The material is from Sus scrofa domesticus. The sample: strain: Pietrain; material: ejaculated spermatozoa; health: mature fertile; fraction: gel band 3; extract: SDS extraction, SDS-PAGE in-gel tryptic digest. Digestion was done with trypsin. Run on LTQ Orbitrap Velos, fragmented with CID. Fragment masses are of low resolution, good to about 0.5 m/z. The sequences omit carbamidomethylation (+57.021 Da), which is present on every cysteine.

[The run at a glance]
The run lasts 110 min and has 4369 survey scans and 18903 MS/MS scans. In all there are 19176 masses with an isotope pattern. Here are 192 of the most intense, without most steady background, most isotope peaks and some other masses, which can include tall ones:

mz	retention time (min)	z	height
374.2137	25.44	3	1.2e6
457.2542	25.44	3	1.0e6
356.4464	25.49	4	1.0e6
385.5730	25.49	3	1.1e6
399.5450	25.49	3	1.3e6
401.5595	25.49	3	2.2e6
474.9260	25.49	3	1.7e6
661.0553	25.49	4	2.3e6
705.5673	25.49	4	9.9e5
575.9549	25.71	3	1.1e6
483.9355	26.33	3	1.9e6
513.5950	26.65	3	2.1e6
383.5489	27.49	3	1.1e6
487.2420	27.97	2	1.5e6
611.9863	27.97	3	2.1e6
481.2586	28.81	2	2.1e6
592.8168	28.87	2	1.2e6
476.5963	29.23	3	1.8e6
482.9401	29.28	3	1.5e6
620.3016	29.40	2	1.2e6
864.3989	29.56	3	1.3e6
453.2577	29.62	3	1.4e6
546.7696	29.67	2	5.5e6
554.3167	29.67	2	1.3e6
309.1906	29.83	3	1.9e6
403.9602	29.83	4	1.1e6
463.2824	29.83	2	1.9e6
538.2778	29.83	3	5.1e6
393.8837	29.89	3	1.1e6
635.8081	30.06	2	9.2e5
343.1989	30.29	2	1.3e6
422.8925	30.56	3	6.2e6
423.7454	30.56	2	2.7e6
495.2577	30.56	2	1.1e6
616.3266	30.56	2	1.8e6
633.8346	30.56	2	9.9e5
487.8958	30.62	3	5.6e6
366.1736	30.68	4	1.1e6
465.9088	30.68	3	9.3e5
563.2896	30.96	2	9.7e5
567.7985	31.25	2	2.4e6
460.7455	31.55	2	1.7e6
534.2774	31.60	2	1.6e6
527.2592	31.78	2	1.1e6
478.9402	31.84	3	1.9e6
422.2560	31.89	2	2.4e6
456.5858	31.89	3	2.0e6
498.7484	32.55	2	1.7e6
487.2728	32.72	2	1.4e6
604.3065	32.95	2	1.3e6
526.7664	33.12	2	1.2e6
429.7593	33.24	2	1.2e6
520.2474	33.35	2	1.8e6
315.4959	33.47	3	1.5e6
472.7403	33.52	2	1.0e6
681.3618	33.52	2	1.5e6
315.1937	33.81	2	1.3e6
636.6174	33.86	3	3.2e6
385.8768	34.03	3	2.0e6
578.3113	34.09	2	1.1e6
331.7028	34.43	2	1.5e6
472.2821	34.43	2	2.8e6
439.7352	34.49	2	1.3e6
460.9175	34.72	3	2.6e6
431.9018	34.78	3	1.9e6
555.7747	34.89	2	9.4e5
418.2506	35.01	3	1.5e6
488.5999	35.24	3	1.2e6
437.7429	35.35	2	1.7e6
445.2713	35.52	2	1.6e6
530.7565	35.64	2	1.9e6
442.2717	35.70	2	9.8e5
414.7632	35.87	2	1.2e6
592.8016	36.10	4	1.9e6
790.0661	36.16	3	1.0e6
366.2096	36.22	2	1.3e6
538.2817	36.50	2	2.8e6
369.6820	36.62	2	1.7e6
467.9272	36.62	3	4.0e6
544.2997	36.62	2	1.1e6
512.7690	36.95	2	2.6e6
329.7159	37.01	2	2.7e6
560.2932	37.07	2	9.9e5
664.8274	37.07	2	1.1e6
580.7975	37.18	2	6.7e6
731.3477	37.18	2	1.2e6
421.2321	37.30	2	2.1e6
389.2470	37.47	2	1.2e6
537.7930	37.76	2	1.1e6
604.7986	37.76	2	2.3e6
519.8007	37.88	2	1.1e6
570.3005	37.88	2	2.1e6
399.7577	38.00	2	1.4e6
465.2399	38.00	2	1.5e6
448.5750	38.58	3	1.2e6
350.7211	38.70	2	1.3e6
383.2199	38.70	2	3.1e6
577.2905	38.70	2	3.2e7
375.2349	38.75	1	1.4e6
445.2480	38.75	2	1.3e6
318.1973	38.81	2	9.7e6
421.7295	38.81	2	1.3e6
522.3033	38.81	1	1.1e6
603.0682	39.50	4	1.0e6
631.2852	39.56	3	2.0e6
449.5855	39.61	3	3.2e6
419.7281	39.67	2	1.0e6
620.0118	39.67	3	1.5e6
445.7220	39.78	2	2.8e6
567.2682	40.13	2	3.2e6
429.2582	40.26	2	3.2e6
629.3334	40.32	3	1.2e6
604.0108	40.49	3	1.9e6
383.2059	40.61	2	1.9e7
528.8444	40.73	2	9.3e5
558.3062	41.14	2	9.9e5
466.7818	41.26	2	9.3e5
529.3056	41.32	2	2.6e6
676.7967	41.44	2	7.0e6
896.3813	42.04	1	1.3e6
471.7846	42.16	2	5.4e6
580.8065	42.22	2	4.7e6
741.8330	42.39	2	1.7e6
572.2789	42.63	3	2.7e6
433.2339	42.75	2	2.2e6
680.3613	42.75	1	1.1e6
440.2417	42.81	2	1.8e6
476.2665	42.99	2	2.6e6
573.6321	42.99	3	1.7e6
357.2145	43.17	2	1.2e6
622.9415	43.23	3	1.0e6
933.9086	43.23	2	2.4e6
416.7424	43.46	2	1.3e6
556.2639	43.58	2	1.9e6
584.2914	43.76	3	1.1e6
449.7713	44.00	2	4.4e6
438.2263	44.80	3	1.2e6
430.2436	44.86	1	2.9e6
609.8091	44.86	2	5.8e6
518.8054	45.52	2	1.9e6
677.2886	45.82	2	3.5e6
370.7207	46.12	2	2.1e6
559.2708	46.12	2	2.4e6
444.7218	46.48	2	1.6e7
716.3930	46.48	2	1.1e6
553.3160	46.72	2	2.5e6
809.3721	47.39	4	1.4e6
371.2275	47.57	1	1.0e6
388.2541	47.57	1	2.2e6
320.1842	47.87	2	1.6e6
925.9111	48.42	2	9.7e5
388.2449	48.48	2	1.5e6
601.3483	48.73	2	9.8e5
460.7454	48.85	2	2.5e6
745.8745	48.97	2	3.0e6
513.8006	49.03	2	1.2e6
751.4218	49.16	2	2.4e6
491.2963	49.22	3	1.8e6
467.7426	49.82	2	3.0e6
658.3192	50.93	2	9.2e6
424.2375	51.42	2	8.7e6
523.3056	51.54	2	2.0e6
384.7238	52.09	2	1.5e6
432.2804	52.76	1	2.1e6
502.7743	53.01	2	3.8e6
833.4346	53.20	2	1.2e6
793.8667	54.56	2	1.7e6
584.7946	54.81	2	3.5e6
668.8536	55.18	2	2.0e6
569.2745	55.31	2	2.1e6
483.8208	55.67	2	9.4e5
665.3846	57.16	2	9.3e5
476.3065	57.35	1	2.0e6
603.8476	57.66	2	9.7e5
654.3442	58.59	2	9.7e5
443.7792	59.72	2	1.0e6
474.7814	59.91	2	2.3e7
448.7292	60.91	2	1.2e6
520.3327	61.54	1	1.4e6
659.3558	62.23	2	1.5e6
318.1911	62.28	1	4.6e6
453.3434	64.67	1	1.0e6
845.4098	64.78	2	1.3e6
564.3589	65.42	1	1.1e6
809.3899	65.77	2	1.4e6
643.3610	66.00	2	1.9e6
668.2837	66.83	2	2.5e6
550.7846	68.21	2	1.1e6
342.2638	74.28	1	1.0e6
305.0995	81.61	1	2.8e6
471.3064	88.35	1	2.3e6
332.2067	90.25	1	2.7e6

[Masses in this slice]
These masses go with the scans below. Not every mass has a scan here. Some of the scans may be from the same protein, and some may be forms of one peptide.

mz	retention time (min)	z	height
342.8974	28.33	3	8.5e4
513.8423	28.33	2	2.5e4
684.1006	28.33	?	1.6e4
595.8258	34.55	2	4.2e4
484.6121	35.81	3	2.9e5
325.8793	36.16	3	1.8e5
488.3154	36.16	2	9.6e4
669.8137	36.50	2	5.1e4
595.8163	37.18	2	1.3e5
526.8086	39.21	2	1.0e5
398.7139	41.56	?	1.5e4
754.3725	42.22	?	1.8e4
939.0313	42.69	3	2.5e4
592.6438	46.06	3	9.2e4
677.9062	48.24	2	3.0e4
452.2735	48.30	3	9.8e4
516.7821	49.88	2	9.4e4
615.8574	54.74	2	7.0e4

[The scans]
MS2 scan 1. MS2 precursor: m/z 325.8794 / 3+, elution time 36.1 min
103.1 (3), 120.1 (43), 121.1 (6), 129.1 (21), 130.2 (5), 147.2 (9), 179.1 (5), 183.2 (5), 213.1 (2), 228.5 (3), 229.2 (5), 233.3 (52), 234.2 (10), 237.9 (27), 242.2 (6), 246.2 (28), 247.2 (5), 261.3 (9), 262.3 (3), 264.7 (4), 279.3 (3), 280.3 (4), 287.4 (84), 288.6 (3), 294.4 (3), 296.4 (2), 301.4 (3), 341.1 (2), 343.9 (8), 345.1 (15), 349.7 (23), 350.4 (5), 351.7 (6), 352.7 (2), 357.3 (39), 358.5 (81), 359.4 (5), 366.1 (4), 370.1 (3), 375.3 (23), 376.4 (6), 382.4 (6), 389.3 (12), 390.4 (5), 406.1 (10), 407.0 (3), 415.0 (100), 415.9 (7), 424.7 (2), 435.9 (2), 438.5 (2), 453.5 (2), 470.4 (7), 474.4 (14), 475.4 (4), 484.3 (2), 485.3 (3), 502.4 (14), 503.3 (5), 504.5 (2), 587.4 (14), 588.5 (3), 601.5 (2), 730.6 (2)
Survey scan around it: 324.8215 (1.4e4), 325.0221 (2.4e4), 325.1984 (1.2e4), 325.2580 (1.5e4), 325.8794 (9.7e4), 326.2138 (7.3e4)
First choice: FIKIVEVK (confidence 0.99)
Protein: Lon protease homolog, mitochondrial (LONP1, A0A8D1J7Z7)
Annotation:
147.2: y1
246.2: y2
375.3: y3
474.4: y4
237.9: y4++
587.4: y5
294.4: y5++
358.5: y6++
415.0: y7++
261.3: b2
389.3: b3
502.4: b4
601.5: b5
730.6: b6
129.1: y1-H2O
233.3: a2
120.1: immonium F
376.4: y3 M+1
475.4: y4 M+1
503.3: b4 M+1
588.5: y5 M+1

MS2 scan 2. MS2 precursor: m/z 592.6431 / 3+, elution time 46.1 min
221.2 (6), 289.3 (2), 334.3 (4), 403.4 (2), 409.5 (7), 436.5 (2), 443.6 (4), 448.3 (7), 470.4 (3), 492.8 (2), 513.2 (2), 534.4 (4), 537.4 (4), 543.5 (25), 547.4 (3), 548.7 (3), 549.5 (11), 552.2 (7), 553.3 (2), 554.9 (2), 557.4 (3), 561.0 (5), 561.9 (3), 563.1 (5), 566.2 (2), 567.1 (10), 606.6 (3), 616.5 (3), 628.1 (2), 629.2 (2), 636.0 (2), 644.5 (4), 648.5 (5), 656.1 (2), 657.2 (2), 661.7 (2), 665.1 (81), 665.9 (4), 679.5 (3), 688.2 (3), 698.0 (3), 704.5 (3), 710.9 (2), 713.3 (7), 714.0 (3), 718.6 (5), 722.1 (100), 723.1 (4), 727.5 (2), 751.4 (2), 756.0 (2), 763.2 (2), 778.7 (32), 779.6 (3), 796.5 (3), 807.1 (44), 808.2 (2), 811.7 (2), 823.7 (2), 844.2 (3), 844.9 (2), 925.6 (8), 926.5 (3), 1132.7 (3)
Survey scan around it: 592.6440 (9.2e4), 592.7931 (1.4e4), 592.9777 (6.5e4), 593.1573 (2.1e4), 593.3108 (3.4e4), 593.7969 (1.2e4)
First choice: YGINPVSLDVGKQEEK (confidence 0.99)
Protein: Alpha-aminoadipic semialdehyde synthase, mitochondrial (AASS, A0A8D0YUY5)
Annotation:
718.6: y6
1132.7: y10
567.1: y10++
665.1: y12++
722.1: y13++
778.7: y14++
807.1: y15++
221.2: b2
334.3: b3
448.3: b4
549.5: b11-H2O++

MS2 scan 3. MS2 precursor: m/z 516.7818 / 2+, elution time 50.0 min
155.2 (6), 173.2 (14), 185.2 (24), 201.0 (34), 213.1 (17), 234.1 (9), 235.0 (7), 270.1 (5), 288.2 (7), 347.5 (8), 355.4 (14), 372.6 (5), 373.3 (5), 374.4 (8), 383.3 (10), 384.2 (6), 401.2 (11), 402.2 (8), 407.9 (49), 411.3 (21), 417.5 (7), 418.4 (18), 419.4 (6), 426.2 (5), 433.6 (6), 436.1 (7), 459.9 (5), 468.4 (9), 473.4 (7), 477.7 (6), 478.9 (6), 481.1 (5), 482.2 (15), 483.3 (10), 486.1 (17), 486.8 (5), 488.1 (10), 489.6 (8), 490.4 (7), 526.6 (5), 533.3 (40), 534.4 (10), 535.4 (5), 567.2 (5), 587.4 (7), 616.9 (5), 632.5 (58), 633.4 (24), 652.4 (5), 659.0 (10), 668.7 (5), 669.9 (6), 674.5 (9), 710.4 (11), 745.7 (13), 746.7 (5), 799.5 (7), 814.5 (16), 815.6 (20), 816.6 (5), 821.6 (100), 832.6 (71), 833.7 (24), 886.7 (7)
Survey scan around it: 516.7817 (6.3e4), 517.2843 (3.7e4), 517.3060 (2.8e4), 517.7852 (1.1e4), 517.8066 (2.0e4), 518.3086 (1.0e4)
First choice: AESLVDALSK (confidence 0.99)
Protein: Alpha-aminoadipic semialdehyde synthase, mitochondrial (AASS, A0A8D0YUY5)
Annotation:
234.1: y2
347.5: y3
418.4: y4
533.3: y5
632.5: y6
745.7: y7
832.6: y8
201.0: b2
288.2: b3
401.2: b4
799.5: b8
886.7: b9
814.5: y8-H2O
815.6: y8-NH3
407.9: y8-H2O++
270.1: b3-H2O
383.3: b4-H2O
482.2: b5-H2O
173.2: a2
587.4: a6
419.4: y4 M+1
534.4: y5 M+1
633.4: y6 M+1
746.7: y7 M+1
816.6: y8-NH3 M+1
833.7: y8 M+1

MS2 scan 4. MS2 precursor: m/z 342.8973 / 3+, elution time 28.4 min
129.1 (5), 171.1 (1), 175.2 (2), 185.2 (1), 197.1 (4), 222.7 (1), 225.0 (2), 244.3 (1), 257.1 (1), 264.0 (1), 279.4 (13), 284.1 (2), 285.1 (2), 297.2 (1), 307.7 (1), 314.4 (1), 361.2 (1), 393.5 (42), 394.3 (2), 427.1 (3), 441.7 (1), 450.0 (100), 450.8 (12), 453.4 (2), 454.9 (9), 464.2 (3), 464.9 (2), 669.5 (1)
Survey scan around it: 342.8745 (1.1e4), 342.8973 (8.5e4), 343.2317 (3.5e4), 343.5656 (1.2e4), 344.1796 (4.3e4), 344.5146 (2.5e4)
First choice: KLVELLRR (confidence 0.95)
Protein: Lon protease homolog, mitochondrial (LONP1, A0A8D1J7Z7)
Annotation:
175.2: y1
279.4: y4++
393.5: y6++
450.0: y7++
427.1: b7++
285.1: b7+++
225.0: b2-NH3

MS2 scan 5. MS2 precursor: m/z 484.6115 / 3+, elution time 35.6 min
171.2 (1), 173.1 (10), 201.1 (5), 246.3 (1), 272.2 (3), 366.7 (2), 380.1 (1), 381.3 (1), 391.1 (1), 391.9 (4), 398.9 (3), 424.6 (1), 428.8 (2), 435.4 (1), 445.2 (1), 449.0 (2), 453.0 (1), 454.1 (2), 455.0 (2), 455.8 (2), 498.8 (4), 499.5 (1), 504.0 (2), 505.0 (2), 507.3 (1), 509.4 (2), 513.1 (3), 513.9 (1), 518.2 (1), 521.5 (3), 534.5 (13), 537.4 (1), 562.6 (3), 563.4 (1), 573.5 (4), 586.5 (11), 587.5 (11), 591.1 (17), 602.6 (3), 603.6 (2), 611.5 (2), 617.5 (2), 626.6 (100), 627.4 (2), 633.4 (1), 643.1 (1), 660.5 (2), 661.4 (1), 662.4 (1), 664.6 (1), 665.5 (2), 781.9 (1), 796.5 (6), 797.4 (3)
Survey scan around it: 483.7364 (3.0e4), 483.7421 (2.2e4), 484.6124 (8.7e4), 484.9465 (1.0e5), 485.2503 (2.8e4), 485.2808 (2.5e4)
First choice: not identified

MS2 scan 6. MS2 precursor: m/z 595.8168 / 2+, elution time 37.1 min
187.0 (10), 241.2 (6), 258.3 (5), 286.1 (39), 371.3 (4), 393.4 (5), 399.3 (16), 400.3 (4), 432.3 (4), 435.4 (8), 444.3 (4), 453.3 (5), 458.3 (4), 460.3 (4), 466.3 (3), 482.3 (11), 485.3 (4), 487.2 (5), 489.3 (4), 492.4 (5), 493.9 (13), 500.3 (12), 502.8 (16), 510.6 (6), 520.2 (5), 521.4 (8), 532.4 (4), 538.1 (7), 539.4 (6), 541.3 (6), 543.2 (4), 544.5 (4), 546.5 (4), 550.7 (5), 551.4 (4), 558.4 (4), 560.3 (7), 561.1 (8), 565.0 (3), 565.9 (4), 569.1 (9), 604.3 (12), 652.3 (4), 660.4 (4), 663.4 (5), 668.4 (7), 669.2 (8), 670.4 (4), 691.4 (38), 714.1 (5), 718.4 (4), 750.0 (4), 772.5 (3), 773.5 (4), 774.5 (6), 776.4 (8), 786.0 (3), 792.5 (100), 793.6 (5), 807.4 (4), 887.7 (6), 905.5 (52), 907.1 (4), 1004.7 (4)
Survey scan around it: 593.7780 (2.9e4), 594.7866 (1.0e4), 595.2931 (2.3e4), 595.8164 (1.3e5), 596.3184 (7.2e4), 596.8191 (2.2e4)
First choice: DAVITSN(deam)GTLAK (confidence 0.98)
Protein: Alpha-aminoadipic semialdehyde synthase, mitochondrial (AASS, A0A8D0YUY5)
Annotation:
432.3: y4
489.3: y5
604.3: y6
691.4: y7
792.5: y8
905.5: y9
453.3: y9++
1004.7: y10
502.8: y10++
187.0: b2
286.1: b3
399.3: b4
500.3: b5
774.5: y8-H2O
493.9: y10-H2O++
482.3: b5-H2O
258.3: a3
371.3: a4
400.3: b4 M+1
793.6: y8 M+1

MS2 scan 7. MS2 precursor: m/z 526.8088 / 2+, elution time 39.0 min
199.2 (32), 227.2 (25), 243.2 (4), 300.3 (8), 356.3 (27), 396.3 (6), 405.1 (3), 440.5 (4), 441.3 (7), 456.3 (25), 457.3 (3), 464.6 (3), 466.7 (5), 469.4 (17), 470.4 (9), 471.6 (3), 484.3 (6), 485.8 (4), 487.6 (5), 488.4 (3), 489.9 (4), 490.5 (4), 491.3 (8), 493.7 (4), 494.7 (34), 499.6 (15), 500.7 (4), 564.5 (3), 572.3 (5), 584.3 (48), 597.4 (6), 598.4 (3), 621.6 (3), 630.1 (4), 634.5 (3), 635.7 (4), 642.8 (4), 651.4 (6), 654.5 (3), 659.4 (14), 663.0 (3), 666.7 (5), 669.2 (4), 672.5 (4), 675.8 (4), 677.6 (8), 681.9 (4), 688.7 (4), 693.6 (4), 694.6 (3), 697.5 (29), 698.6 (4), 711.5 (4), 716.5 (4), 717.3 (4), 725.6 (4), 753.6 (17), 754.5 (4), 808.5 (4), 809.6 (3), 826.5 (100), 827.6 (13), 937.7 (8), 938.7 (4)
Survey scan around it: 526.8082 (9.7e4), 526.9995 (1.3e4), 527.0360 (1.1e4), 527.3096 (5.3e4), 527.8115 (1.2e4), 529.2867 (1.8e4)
First choice: IIEIQRPSP (confidence 0.99)
Protein: IQ motif and ubiquitin domain containing (IQUB, A0A4X1VWW1)
Annotation:
300.3: y3
456.3: y4
584.3: y5
697.5: y6
826.5: y7
227.2: b2
356.3: b3
469.4: b4
597.4: b5
753.6: b6
937.7: b8
808.5: y7-H2O
199.2: a2
441.3: a4
725.6: a6
457.3: y4 M+1
698.6: y6 M+1
754.5: b6 M+1
827.6: y7 M+1
938.7: b8 M+1

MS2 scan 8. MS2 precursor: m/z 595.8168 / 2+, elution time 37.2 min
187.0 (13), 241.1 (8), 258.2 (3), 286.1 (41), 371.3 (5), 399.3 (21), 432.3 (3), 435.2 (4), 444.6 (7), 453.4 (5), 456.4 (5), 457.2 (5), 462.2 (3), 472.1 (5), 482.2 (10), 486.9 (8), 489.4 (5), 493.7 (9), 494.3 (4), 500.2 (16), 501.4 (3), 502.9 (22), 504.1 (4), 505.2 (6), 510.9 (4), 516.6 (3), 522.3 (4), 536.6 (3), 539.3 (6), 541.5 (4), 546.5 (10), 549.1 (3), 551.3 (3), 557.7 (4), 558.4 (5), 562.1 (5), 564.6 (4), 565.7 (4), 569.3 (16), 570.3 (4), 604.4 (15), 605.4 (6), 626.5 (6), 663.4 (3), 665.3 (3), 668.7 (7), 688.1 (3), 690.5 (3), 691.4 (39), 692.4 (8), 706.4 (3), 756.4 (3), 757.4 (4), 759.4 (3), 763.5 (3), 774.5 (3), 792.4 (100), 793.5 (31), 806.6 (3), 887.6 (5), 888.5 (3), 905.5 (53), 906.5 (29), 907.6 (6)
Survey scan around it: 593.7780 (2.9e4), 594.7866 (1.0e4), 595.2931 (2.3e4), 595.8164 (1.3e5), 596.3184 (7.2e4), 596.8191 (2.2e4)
The same precursor as scan 6 and at about the same time. Recurring here: scan 6's b5, y4, y5, y6, y7, y8, y9 and y10++.
First choice: DAVITSN(deam)GTLAK (confidence 0.98)
Protein: Alpha-aminoadipic semialdehyde synthase, mitochondrial (AASS, A0A8D0YUY5)
Annotation:
432.3: y4
489.4: y5
604.4: y6
691.4: y7
792.4: y8
905.5: y9
502.9: y10++
187.0: b2
286.1: b3
399.3: b4
500.2: b5
759.4: b8
774.5: y8-H2O
887.6: y9-H2O
482.2: b5-H2O
569.3: b6-H2O
258.2: a3
371.3: a4
501.4: b5 M+1
570.3: b6-H2O M+1
605.4: y6 M+1
692.4: y7 M+1
793.5: y8 M+1
906.5: y9 M+1

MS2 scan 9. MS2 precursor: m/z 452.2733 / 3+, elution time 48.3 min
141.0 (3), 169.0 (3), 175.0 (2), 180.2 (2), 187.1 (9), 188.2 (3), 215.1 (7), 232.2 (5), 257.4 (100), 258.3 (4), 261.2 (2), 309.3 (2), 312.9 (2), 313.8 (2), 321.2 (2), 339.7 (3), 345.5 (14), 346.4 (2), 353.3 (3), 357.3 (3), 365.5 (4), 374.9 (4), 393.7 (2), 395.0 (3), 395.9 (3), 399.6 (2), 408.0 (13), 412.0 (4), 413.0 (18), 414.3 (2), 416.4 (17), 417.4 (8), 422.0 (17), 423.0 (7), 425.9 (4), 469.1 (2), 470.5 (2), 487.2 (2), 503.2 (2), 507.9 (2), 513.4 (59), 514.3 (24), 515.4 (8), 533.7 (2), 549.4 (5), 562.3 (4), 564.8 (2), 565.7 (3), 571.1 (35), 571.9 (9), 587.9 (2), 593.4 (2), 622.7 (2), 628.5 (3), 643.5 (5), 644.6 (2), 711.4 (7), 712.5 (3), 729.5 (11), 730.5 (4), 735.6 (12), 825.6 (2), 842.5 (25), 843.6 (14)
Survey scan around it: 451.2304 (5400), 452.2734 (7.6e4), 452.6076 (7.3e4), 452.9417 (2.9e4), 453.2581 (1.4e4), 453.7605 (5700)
First choice: TILKDASLPALGR (confidence 0.99)
Protein: Trifunctional enzyme subunit alpha, mitochondrial (HADHA, Q29554)
Annotation:
175.0: y1
232.2: y2
345.5: y3
416.4: y4
513.4: y5
257.4: y5++
571.1: y11++
729.5: b7
842.5: b8
422.0: b8++
470.5: b9++
187.1: a2
413.0: b8-H2O++ or y12-H2O+++
730.5: b7 M+1
843.6: b8 M+1

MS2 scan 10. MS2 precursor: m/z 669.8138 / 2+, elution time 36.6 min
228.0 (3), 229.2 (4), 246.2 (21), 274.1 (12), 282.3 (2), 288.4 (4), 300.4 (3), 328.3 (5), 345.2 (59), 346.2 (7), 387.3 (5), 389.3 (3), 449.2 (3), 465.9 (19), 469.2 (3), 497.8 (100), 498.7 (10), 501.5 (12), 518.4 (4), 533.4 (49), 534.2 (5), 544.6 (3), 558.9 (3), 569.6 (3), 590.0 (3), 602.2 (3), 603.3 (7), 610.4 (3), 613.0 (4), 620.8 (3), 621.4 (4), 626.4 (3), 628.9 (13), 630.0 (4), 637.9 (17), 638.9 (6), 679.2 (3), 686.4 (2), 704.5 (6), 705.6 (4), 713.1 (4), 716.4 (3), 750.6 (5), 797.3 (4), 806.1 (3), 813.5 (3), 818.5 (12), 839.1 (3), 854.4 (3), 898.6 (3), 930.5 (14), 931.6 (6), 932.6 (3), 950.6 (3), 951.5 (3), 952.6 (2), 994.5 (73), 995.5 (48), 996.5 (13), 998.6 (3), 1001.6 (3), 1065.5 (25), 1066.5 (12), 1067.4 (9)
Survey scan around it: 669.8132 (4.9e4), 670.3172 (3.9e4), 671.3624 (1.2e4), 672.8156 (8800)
First choice: CLAPM(ox)M(ox)SEVLR (confidence 0.99)
Protein: Trifunctional enzyme subunit alpha, mitochondrial (HADHA, Q29554)
Annotation:
387.3: y3
603.3: y5
449.2: y7++
994.5: y8
497.8: y8++
1065.5: y9
533.4: y9++
274.1: b2
345.2: b3
246.2: a2
995.5: y8 M+1
1066.5: y9 M+1

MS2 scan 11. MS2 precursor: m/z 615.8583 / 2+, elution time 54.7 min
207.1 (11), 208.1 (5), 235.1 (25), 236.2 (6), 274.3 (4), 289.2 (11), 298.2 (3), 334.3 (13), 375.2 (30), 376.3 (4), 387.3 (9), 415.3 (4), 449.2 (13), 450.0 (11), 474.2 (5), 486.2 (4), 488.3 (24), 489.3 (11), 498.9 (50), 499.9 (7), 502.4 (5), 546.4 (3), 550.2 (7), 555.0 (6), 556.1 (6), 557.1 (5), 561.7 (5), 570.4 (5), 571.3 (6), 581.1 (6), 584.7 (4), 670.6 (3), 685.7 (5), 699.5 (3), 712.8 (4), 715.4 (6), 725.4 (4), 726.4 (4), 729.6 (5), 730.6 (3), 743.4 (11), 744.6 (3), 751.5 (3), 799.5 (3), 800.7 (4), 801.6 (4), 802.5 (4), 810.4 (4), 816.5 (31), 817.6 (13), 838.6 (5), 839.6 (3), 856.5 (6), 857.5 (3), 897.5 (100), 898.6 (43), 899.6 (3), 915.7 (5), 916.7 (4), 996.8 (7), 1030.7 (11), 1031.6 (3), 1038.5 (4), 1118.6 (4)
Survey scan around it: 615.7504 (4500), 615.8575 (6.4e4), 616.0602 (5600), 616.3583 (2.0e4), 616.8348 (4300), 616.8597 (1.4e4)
First choice: LSDVSQIITVR (confidence 0.99)
Protein: IQ motif and ubiquitin domain containing (IQUB, A0A4X1VWW1)
Annotation:
274.3: y2
375.2: y3
488.3: y4
729.6: y6
816.5: y7
915.7: y8
1030.7: y9
415.3: b4
743.4: b7
856.5: b8
799.5: y7-NH3
449.2: y8-H2O++
298.2: b3-H2O
725.4: b7-H2O
838.6: b8-H2O
387.3: a4
376.3: y3 M+1
744.6: b7 M+1
817.6: y7 M+1
857.5: b8 M+1
916.7: y8 M+1
1031.6: y9 M+1

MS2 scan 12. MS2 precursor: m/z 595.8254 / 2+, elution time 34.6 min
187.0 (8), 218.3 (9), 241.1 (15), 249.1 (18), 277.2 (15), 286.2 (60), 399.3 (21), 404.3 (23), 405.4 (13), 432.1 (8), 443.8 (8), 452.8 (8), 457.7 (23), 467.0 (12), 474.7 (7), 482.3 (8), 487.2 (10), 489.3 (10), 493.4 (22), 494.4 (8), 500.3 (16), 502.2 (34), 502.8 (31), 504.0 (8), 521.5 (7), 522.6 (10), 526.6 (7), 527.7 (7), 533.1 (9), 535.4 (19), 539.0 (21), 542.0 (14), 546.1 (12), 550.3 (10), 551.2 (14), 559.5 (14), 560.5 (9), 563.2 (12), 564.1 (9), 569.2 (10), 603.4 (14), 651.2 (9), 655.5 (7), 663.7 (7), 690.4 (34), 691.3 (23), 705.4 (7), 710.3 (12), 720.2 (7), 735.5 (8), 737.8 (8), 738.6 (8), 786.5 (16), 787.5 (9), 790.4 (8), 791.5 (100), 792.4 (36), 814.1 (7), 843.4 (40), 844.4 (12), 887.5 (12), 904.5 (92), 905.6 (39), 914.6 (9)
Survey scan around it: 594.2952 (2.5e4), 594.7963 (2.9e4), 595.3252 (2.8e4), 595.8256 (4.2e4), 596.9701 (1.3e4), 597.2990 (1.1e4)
First choice: DAVITSNGTLAK as its M+1 isotope (confidence 0.99)
Protein: Alpha-aminoadipic semialdehyde synthase, mitochondrial (AASS, A0A8D0YUY5)
Annotation:
218.3: y2
489.3: y5
603.4: y6
690.4: y7
791.5: y8
904.5: y9
452.8: y9++
502.2: y10++
187.0: b2
286.2: b3
399.3: b4
500.3: b5
887.5: y9-NH3
443.8: y9-H2O++
482.3: b5-H2O
792.4: y8 M+1
905.6: y9 M+1

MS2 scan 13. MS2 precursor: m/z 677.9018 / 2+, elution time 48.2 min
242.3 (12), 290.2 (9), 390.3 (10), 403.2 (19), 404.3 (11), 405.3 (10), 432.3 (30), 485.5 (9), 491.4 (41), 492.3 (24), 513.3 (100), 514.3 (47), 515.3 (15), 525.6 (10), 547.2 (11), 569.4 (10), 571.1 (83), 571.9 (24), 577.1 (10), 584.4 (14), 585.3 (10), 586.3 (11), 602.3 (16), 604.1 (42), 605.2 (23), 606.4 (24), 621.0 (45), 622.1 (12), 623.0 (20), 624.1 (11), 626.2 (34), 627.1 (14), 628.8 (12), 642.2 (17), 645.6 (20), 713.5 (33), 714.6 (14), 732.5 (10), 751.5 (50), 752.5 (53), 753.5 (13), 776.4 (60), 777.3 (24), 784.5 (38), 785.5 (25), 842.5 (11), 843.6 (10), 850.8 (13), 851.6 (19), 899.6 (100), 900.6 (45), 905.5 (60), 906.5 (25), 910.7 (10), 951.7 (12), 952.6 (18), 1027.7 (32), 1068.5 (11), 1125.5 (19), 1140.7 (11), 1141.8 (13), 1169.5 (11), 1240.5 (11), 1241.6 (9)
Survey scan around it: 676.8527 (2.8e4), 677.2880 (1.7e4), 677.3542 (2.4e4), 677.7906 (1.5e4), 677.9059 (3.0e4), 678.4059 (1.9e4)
The same neutral mass as scan 9, in a different charge state and at about the same time. The peaks in common include that scan's b8, y5 and y11++.
First choice: TILKDASLPALGR (confidence 0.90)
Protein: Trifunctional enzyme subunit alpha, mitochondrial (HADHA, Q29554)
Annotation:
513.3: y5
626.2: y6
713.5: y7
784.5: y8
899.6: y9
1027.7: y10
1140.7: y11
571.1: y11++
642.2: b6
842.5: b8
514.3: y5 M+1
627.1: y6 M+1
714.6: y7 M+1
785.5: y8 M+1
900.6: y9 M+1

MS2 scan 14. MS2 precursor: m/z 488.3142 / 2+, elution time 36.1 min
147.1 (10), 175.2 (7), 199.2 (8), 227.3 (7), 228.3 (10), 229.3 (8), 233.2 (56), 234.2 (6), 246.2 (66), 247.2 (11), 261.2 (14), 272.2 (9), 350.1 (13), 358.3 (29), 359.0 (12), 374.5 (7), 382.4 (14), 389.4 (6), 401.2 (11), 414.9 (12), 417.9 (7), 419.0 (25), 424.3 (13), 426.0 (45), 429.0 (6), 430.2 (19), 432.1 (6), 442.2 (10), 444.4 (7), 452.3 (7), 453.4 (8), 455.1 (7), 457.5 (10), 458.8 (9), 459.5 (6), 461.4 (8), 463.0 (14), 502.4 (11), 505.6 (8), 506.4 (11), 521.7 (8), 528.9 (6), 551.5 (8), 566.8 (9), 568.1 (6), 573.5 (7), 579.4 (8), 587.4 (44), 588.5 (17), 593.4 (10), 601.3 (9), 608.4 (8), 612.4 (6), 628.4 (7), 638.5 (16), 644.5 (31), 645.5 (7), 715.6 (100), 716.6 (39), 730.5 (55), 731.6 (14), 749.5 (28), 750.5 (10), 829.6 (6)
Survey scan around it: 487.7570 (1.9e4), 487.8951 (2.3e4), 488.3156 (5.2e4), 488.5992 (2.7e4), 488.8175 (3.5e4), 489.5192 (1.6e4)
The same neutral mass as scan 1, in a different charge state and at about the same time. Shared peaks include scan 1's b2, b3, b4, b6, y1, y2, y5 and y7++.
First choice: FIKIVEVK (confidence 0.98)
Protein: Lon protease homolog, mitochondrial (LONP1, A0A8D1J7Z7)
Annotation:
147.1: y1
246.2: y2
587.4: y5
715.6: y6
414.9: y7++
261.2: b2
389.4: b3
502.4: b4
730.5: b6
829.6: b7
228.3: y2-H2O
233.2: a2
573.5: a5
358.3: y6++ or y3-NH3
588.5: y5 M+1
716.6: y6 M+1
731.6: b6 M+1

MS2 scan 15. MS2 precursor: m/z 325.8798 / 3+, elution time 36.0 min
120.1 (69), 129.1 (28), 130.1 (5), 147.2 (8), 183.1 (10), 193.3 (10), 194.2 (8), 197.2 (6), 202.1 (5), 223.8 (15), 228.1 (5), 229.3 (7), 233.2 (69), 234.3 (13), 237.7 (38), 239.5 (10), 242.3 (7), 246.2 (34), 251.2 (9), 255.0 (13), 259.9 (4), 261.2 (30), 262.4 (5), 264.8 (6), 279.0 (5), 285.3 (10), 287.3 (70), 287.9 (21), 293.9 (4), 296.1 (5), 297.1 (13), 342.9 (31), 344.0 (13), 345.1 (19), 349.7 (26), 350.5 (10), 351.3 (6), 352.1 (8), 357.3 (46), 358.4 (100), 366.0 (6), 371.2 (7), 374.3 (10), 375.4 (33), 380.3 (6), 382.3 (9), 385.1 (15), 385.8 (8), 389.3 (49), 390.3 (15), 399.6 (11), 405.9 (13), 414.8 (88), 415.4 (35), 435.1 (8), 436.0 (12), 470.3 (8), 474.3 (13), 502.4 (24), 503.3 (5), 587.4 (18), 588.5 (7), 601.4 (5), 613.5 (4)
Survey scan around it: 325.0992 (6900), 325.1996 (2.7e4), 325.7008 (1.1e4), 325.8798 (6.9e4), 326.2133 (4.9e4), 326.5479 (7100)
Same precursor as scan 1 and at about the same time. Recurring here: that scan's y1, y2, y3, y4, y4++, y5, y6++ and y7++.
First choice: FIKIVEVK (confidence 0.99)
Protein: Lon protease homolog, mitochondrial (LONP1, A0A8D1J7Z7)
Annotation:
147.2: y1
246.2: y2
375.4: y3
474.3: y4
237.7: y4++
587.4: y5
358.4: y6++
414.8: y7++
261.2: b2
389.3: b3
502.4: b4
601.4: b5
366.0: b6++
415.4: b7++
228.1: y2-H2O
233.2: a2
120.1: immonium F
390.3: b3 M+1
503.3: b4 M+1
588.5: y5 M+1

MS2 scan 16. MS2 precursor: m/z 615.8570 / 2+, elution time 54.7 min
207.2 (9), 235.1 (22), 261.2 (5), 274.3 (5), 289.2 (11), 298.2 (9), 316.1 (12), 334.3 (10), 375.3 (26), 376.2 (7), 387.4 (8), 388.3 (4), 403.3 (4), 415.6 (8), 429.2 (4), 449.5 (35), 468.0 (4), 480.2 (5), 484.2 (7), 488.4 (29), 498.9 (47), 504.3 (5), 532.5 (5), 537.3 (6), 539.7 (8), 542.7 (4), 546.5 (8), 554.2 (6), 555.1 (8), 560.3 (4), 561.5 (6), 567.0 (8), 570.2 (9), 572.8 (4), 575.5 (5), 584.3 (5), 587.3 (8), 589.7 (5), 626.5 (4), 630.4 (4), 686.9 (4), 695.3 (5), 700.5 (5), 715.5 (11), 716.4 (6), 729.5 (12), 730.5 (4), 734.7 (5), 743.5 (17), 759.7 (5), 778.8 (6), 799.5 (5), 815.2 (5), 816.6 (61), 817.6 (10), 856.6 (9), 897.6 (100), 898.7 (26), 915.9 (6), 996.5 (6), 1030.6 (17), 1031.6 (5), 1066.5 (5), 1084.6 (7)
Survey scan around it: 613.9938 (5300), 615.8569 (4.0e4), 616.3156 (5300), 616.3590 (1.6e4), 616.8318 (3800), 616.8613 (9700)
Same precursor as scan 11 and at about the same time. Shared peaks include scan 11's b7, b8, y2, y3, y4, y6, y7 and y9.
First choice: LSDVSQIITVR (confidence 0.99)
Protein: IQ motif and ubiquitin domain containing (IQUB, A0A4X1VWW1)
Annotation:
274.3: y2
375.3: y3
488.4: y4
729.5: y6
816.6: y7
1030.6: y9
316.1: b3
630.4: b6
743.5: b7
856.6: b8
799.5: y7-NH3
897.6: y8-H2O
449.5: y8-H2O++
298.2: b3-H2O
715.5: a7
376.2: y3 M+1
730.5: y6 M+1
817.6: y7 M+1
898.7: y8-H2O M+1
1031.6: y9 M+1

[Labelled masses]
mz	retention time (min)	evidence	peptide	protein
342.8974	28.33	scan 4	KLVELLRR	LONP1
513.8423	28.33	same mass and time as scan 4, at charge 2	KLVELLRR	LONP1
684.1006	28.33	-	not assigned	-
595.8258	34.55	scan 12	DAVITSNGTLAK as its M+1 isotope	AASS
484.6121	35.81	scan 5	not assigned	-
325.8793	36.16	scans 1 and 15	FIKIVEVK	LONP1
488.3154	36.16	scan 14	FIKIVEVK	LONP1
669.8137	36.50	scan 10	CLAPM(ox)M(ox)SEVLR	HADHA
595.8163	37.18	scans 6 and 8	DAVITSN(deam)GTLAK	AASS
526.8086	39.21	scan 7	IIEIQRPSP	IQUB
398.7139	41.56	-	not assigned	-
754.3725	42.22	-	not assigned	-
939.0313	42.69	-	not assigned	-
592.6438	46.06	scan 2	YGINPVSLDVGKQEEK	AASS
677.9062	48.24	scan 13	TILKDASLPALGR	HADHA
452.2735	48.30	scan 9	TILKDASLPALGR	HADHA
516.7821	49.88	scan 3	AESLVDALSK	AASS
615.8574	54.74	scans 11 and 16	LSDVSQIITVR	IQUB

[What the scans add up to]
- Scans 1, 4, 14 and 15: 2 peptides of Lon protease homolog, mitochondrial (LONP1, A0A8D1J7Z7). These scans cover residues 139-146 and 149-156 of its 987 residues.
- Scans 2, 3, 6, 8 and 12: 3 peptides of Alpha-aminoadipic semialdehyde synthase, mitochondrial (AASS, A0A8D0YUY5). These scans cover residues 513-524, 591-606 and 878-887 of its 993 residues.
- Scans 7, 11 and 16: 2 peptides of IQ motif and ubiquitin domain containing (IQUB, A0A4X1VWW1). These scans cover residues 227-237 and 792-800 of its 800 residues.
- Scans 9, 10 and 13: 2 peptides of Trifunctional enzyme subunit alpha, mitochondrial (HADHA, Q29554). These scans cover residues 387-399 and 550-560 of its 763 residues.